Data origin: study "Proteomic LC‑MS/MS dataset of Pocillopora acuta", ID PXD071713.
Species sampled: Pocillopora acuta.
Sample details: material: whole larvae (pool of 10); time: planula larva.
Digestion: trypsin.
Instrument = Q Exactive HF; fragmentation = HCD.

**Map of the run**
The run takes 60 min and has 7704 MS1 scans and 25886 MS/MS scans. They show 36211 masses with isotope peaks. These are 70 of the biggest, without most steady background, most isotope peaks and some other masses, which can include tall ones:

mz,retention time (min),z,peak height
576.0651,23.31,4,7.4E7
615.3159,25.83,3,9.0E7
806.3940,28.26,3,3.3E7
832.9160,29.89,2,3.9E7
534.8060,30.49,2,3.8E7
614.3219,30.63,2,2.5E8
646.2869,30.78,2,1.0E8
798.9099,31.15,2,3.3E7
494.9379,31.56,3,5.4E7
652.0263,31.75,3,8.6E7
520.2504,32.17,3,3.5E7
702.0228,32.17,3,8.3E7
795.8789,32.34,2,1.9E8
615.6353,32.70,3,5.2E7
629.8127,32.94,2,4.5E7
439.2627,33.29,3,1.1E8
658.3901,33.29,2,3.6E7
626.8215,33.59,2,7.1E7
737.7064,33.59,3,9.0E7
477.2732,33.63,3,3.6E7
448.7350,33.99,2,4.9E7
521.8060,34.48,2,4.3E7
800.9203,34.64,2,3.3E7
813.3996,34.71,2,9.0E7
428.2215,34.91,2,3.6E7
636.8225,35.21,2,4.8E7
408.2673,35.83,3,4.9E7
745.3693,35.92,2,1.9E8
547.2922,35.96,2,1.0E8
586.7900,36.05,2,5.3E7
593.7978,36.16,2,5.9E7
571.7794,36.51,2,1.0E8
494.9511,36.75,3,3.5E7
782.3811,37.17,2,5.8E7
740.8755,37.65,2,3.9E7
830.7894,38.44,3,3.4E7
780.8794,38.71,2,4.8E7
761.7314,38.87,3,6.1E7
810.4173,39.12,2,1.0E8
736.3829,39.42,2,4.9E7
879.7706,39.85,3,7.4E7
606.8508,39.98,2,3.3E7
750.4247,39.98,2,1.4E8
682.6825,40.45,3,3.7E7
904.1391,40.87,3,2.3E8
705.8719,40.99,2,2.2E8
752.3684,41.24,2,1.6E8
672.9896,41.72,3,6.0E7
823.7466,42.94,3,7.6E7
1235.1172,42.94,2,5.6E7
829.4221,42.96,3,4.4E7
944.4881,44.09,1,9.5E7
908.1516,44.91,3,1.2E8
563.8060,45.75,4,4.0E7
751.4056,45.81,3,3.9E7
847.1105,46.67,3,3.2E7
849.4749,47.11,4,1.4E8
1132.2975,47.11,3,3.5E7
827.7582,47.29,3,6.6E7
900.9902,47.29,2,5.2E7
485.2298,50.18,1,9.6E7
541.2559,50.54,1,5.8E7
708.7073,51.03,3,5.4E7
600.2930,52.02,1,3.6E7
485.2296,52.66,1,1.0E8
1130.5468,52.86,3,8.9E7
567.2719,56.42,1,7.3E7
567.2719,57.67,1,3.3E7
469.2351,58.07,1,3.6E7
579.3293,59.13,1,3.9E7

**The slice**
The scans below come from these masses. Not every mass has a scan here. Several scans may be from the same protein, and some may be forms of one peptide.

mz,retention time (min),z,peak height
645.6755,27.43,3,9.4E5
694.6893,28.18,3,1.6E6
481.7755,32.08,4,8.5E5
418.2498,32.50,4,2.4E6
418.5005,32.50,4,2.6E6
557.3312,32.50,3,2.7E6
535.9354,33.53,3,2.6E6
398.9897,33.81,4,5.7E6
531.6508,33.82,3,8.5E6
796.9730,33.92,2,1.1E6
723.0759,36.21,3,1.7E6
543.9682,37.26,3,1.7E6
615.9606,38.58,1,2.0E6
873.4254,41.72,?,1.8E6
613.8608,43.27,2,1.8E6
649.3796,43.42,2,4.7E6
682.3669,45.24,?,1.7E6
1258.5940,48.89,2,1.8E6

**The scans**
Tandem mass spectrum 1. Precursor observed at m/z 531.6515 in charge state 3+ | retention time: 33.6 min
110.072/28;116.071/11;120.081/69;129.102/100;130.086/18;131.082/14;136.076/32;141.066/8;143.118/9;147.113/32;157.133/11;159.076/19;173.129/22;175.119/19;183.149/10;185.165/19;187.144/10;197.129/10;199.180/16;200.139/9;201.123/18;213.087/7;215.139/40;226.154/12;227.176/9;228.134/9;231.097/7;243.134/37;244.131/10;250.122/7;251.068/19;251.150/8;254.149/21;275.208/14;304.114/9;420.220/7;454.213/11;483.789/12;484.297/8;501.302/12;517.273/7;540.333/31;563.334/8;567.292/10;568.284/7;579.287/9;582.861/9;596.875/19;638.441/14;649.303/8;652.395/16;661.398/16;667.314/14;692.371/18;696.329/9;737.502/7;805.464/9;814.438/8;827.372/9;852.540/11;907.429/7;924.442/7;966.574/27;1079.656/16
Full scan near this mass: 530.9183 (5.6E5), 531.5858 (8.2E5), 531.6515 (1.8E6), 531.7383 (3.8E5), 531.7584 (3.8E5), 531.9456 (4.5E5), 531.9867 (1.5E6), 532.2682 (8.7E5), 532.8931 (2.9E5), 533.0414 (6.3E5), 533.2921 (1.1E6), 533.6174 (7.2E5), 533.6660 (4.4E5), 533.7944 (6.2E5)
Leading candidate: GTIEILNDVHLIKK (0.99)
Fragment assignments: Imm-H (110.07), y1-H2O (129.10), y1-NH3 (130.09), a2 (131.08), b2-H2O (141.07), y1 (147.11), b2 (159.08), b3-H2O (254.15), y2 (275.21), y8^2 (483.79), y9^2 (540.33), y10^2 (596.88), y5 (638.44), y11-H2O^2 (652.40), y11^2 (661.40), y6 (737.50), y7 (852.54), y8 (966.57), y9 (1079.66)

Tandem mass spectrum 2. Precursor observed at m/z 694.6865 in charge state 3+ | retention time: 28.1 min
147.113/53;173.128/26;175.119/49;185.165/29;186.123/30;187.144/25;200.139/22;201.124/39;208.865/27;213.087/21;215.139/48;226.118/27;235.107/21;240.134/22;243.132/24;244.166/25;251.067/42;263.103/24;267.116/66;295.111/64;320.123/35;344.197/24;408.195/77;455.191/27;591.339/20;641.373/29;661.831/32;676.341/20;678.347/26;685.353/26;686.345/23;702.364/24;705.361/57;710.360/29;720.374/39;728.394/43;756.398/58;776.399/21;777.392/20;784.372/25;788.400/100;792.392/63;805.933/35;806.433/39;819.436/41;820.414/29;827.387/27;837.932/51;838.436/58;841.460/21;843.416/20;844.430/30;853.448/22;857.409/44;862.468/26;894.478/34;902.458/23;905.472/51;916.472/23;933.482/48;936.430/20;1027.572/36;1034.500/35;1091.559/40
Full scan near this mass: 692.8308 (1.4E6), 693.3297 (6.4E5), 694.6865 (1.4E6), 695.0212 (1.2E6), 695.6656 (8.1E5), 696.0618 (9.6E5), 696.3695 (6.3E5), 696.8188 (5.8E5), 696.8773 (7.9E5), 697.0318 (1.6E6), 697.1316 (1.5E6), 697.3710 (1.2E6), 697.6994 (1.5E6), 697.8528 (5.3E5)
Leading candidate: M(ox)FLVGVDNVGSKQM(ox)QQIR (0.85); or another sequence or form (0.15)
Fragment assignments: y1 (175.12), a2 (267.12), b2 (295.11), b3-CH4SO (344.20), b3 (408.20), y12^2 (710.36), y14-CH4SO^2 (756.40), y14^2 (788.40), y15-CH4SO^2 (805.93), y15-CH4SO^2 isotope (806.43), y15^2 (837.93), y15^2 isotope (838.44), y16^2 (894.48), y9 (1091.56)

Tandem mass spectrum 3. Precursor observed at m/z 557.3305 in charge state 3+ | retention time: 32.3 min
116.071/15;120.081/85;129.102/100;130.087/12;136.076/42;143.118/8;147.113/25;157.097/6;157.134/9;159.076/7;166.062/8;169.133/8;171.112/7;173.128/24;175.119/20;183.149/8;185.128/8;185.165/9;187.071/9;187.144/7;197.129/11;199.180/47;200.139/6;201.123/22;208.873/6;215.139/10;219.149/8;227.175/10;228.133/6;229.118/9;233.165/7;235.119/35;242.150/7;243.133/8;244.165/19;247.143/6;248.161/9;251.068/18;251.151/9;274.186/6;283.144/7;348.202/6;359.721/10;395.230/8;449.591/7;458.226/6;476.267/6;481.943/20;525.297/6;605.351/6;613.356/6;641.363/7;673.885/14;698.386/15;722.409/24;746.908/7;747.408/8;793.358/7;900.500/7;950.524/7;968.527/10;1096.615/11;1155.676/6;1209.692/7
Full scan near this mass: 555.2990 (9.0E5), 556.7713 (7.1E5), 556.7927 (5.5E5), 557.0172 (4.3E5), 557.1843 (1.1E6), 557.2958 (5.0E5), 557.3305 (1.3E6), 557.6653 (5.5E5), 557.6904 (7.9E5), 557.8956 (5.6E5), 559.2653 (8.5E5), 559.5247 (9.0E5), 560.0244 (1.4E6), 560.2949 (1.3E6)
Leading candidate: LIPHIKGNVGFVFTK (0.99)
Fragment assignments: y2-NH3^2 (116.07), Imm-F (120.08), y1-H2O (129.10), y1-NH3 (130.09), y1 (147.11), a2 (199.18), b2 (227.18), y2 (248.16), internal-IPH (348.20), y3 (395.23), y12^3 (449.59), y13^3 (481.94), y11^2 (605.35), y5 (641.36), y12^2 (673.89), y6 (698.39), y13^2 (722.41), y9 (968.53), y10 (1096.62), y11 (1209.69)

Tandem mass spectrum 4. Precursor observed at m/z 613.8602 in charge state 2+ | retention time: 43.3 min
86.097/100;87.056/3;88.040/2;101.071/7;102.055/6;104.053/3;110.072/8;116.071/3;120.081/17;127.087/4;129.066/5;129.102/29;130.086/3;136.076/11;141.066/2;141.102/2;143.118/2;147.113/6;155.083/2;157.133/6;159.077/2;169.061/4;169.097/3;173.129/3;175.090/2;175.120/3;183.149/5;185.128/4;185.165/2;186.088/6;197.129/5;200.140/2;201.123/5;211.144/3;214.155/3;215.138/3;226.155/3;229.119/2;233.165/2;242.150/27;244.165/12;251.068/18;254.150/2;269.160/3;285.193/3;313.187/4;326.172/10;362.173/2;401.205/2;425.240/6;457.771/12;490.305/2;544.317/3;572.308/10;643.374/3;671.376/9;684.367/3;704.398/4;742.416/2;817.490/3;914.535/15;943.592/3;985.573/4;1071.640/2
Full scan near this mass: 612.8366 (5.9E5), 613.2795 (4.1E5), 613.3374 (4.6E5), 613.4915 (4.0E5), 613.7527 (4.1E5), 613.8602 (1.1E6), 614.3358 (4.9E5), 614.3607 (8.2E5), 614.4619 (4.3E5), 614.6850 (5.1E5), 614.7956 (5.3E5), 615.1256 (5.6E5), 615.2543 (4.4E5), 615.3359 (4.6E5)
Leading candidate: GAIAPLDVFVPK (0.99)
Fragment assignments: Imm-L/I (86.10), Imm-D (88.04), a2 (101.07), Imm-F (120.08), b2 (129.07), y1-H2O (129.10), y1-NH3 (130.09), internal-AP-CO (141.10), y1 (147.11), internal-AI-CO (157.13), internal-AP (169.10), internal-PL-CO (183.15), internal-AI (185.13), internal-VP (197.13), internal-LD-CO (201.12), internal-PL (211.14), a3 (214.16), y2-H2O (226.16), internal-LD (229.12), b3 (242.15), y2 (244.17), a4 (285.19), b4 (313.19), internal-PLD (326.17), internal-DVF (362.17), internal-PLDV (425.24), y8^2 (457.77), y4 (490.31), internal-PLDVF (572.31), internal-PLDVFV (671.38), y6 (704.40), y7 (817.49), y8 (914.54), y9 (985.57)

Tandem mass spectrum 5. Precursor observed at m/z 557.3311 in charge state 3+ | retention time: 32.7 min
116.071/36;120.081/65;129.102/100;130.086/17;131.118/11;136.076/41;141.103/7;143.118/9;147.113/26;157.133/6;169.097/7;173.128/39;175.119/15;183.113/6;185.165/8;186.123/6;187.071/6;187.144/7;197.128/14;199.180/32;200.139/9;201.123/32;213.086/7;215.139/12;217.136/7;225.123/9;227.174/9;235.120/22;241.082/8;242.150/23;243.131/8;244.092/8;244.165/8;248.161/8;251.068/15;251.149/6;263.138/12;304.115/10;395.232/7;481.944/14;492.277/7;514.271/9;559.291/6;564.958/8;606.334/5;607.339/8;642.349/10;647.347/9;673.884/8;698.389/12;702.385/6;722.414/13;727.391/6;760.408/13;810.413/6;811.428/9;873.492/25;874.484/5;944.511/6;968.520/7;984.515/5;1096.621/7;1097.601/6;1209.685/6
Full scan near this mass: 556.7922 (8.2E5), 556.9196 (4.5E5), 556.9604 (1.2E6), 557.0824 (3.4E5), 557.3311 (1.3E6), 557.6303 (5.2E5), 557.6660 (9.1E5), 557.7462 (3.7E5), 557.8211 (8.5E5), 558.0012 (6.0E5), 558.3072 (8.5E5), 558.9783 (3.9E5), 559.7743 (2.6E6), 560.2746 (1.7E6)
Same precursor as scan 3 and at about the same time. Recurring here: scan 3's y3, y6, y9, y10, y11, y12^2, y13^2 and y13^3.
Leading candidate: LIPHIKGNVGFVFTK (0.99)
Fragment assignments: y2-NH3^2 (116.07), Imm-F (120.08), y1-H2O (129.10), y1-NH3 (130.09), y1 (147.11), a2 (199.18), b2 (227.17), y2 (248.16), y3 (395.23), y13^3 (481.94), y12^2 (673.88), y6 (698.39), y13^2 (722.41), y9 (968.52), y10 (1096.62), y11 (1209.69)

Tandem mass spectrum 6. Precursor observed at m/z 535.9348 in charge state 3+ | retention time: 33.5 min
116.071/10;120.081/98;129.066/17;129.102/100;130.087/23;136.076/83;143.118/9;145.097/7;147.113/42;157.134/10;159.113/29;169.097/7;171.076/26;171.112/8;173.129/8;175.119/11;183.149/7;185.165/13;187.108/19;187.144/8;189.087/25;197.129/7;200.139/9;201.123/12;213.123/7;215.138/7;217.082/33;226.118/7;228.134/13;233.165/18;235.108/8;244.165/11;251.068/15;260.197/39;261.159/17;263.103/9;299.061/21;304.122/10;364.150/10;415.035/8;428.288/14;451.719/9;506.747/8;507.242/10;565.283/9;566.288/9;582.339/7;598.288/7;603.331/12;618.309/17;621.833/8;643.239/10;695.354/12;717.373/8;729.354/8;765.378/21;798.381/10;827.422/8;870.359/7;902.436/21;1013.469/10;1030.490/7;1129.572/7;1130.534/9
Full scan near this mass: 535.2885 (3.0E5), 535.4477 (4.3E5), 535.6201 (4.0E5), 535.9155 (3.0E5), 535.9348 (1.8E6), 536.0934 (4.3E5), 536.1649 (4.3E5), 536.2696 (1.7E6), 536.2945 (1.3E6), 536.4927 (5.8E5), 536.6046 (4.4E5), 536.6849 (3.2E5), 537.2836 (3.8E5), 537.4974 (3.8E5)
Leading candidate: TDFLVQHFGEGDLK (0.99)
Fragment assignments: Imm-F (120.08), y1-H2O (129.10), y1-NH3 (130.09), y1 (147.11), a2 (189.09), b2 (217.08), y2 (260.20), b3 (364.15), y8^2 (451.72), y9-H2O^2 (506.75), y9-NH3^2 (507.24), y10^2 (565.28), y6 (618.31), y11^2 (621.83), y12^2 (695.35), y7 (765.38), y8 (902.44), y9-NH3 (1013.47), y9 (1030.49), y10 (1129.57)

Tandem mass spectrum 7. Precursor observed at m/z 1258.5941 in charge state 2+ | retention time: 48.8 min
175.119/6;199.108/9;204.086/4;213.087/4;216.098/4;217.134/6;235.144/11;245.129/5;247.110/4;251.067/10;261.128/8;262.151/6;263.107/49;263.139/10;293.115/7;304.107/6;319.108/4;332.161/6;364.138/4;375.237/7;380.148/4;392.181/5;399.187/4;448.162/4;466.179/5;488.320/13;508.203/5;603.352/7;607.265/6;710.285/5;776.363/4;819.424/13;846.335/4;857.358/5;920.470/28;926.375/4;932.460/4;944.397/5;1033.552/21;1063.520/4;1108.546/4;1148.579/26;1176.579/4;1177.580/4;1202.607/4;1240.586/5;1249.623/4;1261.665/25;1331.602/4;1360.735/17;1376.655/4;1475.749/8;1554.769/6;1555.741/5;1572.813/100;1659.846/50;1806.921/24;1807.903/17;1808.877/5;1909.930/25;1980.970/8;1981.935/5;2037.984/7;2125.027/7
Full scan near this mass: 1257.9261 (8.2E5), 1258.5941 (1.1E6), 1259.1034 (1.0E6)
Leading candidate: VYESGACFSPDVLDITSEDILSR (0.90)
Fragment assignments: y1 (175.12), internal-PD (213.09), internal-SGA (216.10), a2 (235.14), b2-H2O (245.13), y2 (262.15), b2 (263.14), internal-YE (293.12), internal-SGAC (319.11), internal-FSP (332.16), y3 (375.24), internal-YES (380.15), b3 (392.18), internal-SPDV (399.19), y4 (488.32), y5 (603.35), b6 (607.27), b7 (710.29), y7 (819.42), b8 (857.36), y8 (920.47), b9-H2O (926.38), b9 (944.40), y9 (1033.55), y10 (1148.58), y11 (1261.67), y12 (1360.74), y13 (1475.75), y14 (1572.81), y15 (1659.85), y16 (1806.92), y17 (1909.93), y18 (1980.97), y19 (2037.98), y20 (2125.03)

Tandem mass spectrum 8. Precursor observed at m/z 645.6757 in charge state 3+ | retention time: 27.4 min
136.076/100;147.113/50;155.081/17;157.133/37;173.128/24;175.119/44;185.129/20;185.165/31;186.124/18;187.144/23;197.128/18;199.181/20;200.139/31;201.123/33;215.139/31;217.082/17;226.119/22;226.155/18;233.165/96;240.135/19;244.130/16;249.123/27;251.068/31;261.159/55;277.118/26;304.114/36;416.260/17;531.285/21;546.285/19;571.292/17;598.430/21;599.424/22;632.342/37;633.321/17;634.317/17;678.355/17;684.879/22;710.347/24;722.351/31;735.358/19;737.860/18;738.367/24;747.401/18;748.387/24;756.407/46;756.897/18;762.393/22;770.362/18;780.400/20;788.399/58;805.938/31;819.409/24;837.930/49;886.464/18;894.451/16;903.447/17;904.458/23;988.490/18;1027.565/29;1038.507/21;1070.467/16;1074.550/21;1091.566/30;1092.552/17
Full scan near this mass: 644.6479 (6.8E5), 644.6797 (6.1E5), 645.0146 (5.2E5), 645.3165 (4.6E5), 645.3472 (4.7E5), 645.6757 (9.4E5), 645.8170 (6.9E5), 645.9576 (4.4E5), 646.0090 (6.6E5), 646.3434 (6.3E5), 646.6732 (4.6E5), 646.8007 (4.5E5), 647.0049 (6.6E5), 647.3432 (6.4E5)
Compared with scan 2, this peptide measures about 147.03 Da lighter. Recurring here: scan 2's y1, y9, y12^2, y14^2 and y15^2. Shifted by that mass: that scan's b3 to 261.16 (b2 here).
Leading candidate: FLVGVDNVGSKQM(ox)QQIR (0.90)
Fragment assignments: y1 (175.12), internal-VGS-H2O (226.12), a2 (233.17), internal-VGS (244.13), b2 (261.16), y3 (416.26), y9^2 (546.29), y12-CH4SO^2 (678.36), y12^2 (710.35), y14^2 (788.40), y15-CH4SO^2 (805.94), y6 (819.41), y15^2 (837.93), y9-CH4SO (1027.57), y9-NH3 (1074.55), y9 (1091.57)

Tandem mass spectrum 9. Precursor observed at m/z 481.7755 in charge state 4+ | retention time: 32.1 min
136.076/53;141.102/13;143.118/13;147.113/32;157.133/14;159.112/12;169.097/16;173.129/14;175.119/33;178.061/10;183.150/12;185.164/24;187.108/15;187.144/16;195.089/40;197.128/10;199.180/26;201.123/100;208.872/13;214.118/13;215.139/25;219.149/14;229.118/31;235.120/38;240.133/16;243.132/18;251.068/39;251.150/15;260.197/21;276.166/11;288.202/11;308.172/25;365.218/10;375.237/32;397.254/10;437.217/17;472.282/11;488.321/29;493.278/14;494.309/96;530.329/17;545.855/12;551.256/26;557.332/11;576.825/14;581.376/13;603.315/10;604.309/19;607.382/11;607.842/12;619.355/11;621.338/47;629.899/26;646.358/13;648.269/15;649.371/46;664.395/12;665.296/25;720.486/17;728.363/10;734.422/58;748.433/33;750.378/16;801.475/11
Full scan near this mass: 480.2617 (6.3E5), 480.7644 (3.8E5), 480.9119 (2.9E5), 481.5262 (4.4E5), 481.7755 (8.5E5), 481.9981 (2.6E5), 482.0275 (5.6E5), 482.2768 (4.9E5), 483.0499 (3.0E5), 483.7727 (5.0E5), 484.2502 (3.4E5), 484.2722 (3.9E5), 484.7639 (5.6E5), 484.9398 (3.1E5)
Leading candidate: GHLENNPALEKLIPHIK via the M+1 peak (0.99)
Fragment assignments: y1 (147.11), b2 (195.09), y2 (260.20), b3 (308.17), y3 (397.25), b4 (437.22), y4 (494.31), y9^2 (545.86), b5 (551.26), y10^2 (581.38), y5 (607.38), y11^2 (629.90), b6-NH3 (648.27), b6 (665.30), y6 (720.49)

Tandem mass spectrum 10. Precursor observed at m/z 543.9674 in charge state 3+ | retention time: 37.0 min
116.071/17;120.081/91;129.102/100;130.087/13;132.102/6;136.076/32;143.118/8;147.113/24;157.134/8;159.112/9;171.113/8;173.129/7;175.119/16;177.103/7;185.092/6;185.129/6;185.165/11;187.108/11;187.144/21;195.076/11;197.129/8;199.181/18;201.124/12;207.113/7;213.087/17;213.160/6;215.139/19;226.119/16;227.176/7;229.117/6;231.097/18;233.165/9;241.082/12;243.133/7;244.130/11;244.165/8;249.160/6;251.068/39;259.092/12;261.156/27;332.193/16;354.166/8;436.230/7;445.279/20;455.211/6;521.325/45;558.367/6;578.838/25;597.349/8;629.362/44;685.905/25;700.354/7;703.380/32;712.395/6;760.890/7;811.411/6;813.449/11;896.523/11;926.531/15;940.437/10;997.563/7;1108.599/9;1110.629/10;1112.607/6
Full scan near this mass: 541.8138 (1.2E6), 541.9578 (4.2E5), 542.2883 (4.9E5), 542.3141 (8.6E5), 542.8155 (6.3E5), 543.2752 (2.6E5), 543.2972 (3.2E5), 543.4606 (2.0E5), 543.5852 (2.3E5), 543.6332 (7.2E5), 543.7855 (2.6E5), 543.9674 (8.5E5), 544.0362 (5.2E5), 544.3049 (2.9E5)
Leading candidate: EELTDVRDLILANK via the M+1 peak (0.99)
Fragment assignments: y1-H2O (129.10), y1-NH3 (130.09), y1 (147.11), a2 (231.10), b2-H2O (241.08), y2-NH3 (244.13), b2 (259.09), y2 (261.16), y3 (332.19), b3-H2O (354.17), y4 (445.28), b4-H2O (455.21), y9^2 (521.33), y10^2 (578.84), y11^2 (629.36), y12^2 (685.91), b8-H2O (940.44)

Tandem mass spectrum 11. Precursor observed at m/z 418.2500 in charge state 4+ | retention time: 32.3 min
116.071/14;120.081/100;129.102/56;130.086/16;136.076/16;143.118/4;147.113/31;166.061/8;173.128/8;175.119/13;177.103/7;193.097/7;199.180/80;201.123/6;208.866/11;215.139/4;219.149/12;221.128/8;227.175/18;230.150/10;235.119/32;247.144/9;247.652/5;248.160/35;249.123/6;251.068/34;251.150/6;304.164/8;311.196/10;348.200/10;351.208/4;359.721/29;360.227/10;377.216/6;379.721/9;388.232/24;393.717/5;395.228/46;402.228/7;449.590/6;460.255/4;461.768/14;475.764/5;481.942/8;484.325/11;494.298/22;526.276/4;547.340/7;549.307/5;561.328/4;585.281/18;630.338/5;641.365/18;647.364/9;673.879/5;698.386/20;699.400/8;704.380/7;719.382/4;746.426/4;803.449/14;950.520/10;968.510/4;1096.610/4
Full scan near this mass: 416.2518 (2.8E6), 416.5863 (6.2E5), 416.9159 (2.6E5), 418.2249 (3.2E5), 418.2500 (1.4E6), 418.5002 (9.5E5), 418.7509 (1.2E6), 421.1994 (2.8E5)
Same neutral mass as scan 5, at another charge and at about the same time. Shared peaks include that scan's y1, y2, y3, y6, y9, y10, y12^2 and y13^3.
Leading candidate: LIPHIKGNVGFVFTK (0.99)
Fragment assignments: y2-NH3^2 (116.07), Imm-F (120.08), y1-H2O (129.10), y1-NH3 (130.09), y1 (147.11), a2 (199.18), internal-FV-CO (219.15), internal-FT-CO (221.13), b2 (227.18), y2-H2O (230.15), internal-PH (235.12), internal-FV (247.14), y4^2 (247.65), y2 (248.16), internal-FT (249.12), internal-HI (251.15), internal-VGF (304.16), internal-IPH (348.20), y3-H2O (377.22), y3 (395.23), y12^3 (449.59), y13^3 (481.94), y4 (494.30), y5 (641.37), internal-PHIKGN (647.36), y12^2 (673.88), y6 (698.39), y9 (968.51), y10 (1096.61)

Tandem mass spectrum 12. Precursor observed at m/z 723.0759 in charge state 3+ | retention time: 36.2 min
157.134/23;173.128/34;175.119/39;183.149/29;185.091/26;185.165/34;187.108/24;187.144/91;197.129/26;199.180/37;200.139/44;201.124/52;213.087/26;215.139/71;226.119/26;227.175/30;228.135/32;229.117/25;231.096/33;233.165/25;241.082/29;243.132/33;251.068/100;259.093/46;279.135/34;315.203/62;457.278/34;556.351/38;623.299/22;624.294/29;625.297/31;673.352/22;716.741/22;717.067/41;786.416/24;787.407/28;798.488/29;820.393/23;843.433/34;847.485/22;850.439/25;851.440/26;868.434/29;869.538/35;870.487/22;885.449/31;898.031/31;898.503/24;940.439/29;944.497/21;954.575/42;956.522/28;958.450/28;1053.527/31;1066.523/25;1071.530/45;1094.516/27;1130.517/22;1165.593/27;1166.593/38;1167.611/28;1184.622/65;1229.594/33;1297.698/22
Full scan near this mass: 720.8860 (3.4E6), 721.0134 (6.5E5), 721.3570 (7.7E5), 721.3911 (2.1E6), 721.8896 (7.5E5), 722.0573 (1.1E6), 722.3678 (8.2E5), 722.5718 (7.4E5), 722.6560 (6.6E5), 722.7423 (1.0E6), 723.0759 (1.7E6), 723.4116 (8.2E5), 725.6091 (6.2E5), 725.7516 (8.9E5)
Leading candidate: EELTDVRDLILANKVAAPAK via the M+1 peak (0.99)
Fragment assignments: y2-H2O (200.14), y2-NH3 (201.12), a2 (231.10), b2-H2O (241.08), b2 (259.09), y3 (315.20), y5 (457.28), y6 (556.35), precursor-H2O^3 (716.74), precursor-NH3^3 (717.07), y8 (798.49), b7 (843.43), y16^2 (847.49), y17^2 (898.03), b8-H2O (940.44), y18^2 (954.58), b8 (958.45), b9-H2O (1053.53), b9 (1071.53), b10-H2O (1166.59), b10-NH3 (1167.61), b10 (1184.62), b11 (1297.70)

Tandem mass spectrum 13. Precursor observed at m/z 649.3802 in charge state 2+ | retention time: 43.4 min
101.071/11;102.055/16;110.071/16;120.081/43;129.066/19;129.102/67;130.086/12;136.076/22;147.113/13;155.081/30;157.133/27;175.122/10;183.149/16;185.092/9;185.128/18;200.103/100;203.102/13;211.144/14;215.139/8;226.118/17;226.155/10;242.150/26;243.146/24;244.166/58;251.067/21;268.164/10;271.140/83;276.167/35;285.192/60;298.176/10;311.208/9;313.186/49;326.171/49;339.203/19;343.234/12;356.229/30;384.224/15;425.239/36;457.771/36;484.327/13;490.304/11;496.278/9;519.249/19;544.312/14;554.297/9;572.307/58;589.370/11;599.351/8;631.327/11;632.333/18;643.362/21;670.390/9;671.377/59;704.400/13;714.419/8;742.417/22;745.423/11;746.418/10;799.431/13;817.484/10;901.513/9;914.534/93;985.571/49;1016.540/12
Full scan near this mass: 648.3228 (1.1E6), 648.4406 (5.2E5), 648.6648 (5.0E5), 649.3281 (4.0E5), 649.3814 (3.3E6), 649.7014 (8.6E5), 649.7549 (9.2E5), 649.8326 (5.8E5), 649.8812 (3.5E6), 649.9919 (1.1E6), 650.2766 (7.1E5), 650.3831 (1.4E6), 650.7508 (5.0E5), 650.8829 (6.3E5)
Compared with scan 4, this peptide measures about 71.04 Da heavier. Shared peaks include that scan's y1, y2, y4, y6, y7, y8, y8^2 and y9. Moved by the same mass: scan 4's b2 to 200.10 (b3 here), b3 to 313.19 (b4 here), b4 to 384.22 (b5 here).
Leading candidate: AGAIAPLDVFVPK (0.99)
Fragment assignments: a2 (101.07), Imm-F (120.08), b2 (129.07), y1-H2O (129.10), y1-NH3 (130.09), y1 (147.11), b3 (200.10), y2-H2O (226.16), internal-GAI (242.15), y2 (244.17), a4 (285.19), b4 (313.19), internal-PLD (326.17), y3 (343.23), a5 (356.23), b5 (384.22), internal-PLDV (425.24), y8^2 (457.77), y4 (490.30), internal-PLDVF (572.31), y5 (589.37), internal-PLDVFV (671.38), y6 (704.40), y7 (817.48), y8 (914.53), y9 (985.57)

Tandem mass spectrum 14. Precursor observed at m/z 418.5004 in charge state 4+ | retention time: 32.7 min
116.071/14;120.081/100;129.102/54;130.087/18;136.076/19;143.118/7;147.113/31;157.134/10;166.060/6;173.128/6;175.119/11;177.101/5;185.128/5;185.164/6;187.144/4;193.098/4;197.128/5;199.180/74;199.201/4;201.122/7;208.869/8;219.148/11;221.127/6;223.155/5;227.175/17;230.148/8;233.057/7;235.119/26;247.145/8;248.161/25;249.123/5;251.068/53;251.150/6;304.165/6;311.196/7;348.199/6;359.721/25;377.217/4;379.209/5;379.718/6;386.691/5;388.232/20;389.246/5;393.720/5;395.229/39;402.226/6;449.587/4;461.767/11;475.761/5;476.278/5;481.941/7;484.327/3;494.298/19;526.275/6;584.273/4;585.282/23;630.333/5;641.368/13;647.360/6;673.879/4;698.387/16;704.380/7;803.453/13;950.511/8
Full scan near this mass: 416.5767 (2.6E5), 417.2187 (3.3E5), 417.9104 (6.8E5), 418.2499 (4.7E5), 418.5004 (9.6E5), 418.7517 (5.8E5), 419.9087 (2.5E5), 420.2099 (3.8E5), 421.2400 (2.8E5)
Leading candidate: LIPHIKGNVGFVFTK via the M+1 peak (0.99)
Fragment assignments: y2-NH3^2 (116.07), Imm-F (120.08), y1-H2O (129.10), y1-NH3 (130.09), y1 (147.11), a2 (199.18), internal-FV-CO (219.15), internal-FT-CO (221.13), internal-HI-CO (223.16), b2 (227.18), y2-H2O (230.15), internal-PH (235.12), internal-FV (247.15), y2 (248.16), internal-FT (249.12), internal-HI (251.15), internal-VGF (304.17), y3-H2O (377.22), y3 (395.23), y12^3 (449.59), y9-H2O^2 (475.76), y13^3 (481.94), y4 (494.30), y5 (641.37), internal-PHIKGN (647.36), y12^2 (673.88), y6 (698.39), y9-H2O (950.51)

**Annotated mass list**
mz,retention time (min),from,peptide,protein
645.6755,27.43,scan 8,FLVGVDNVGSKQM(ox)QQIR,Large ribosomal subunit protein uL10 (A0AAU9XWH9)
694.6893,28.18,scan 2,M(ox)FLVGVDNVGSKQM(ox)QQIR,Large ribosomal subunit protein uL10 (A0AAU9XWH9)
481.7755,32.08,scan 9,GHLENNPALEKLIPHIK via the M+1 peak,Large ribosomal subunit protein uL10 (A0AAU9XWH9)
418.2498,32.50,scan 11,LIPHIKGNVGFVFTK,Large ribosomal subunit protein uL10 (A0AAU9XWH9)
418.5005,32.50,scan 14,LIPHIKGNVGFVFTK via the M+1 peak,Large ribosomal subunit protein uL10 (A0AAU9XWH9)
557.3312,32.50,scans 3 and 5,LIPHIKGNVGFVFTK,Large ribosomal subunit protein uL10 (A0AAU9XWH9)
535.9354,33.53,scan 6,TDFLVQHFGEGDLK,Sulfatase N-terminal domain-containing protein (A0AAU9WUD3)
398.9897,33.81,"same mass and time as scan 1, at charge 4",GTIEILNDVHLIKK,Large ribosomal subunit protein uL10 (A0AAU9XWH9)
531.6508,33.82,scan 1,GTIEILNDVHLIKK,Large ribosomal subunit protein uL10 (A0AAU9XWH9)
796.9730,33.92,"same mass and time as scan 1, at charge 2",GTIEILNDVHLIKK,Large ribosomal subunit protein uL10 (A0AAU9XWH9)
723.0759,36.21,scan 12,EELTDVRDLILANKVAAPAK via the M+1 peak,Large ribosomal subunit protein uL10 (A0AAU9XWH9)
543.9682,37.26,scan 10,EELTDVRDLILANK via the M+1 peak,Large ribosomal subunit protein uL10 (A0AAU9XWH9)
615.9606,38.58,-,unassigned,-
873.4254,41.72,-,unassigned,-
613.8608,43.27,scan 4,GAIAPLDVFVPK,Large ribosomal subunit protein uL10 (A0AAU9XWH9)
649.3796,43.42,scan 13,AGAIAPLDVFVPK,Large ribosomal subunit protein uL10 (A0AAU9XWH9)
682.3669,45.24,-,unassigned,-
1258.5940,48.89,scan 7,VYESGACFSPDVLDITSEDILSR,Large ribosomal subunit protein uL10 (A0AAU9XWH9)

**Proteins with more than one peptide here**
- Scans 1, 2, 3, 4, 5, 7, 8, 9, 10, 11, 12, 13 and 14: 10 peptides of Large ribosomal subunit protein uL10 (PMEA_00030492, A0AAU9XWH9, Pocillopora meandrina). These scans cover residues 40-57, 80-138, 163-176 and 205-227 of its 330 residues.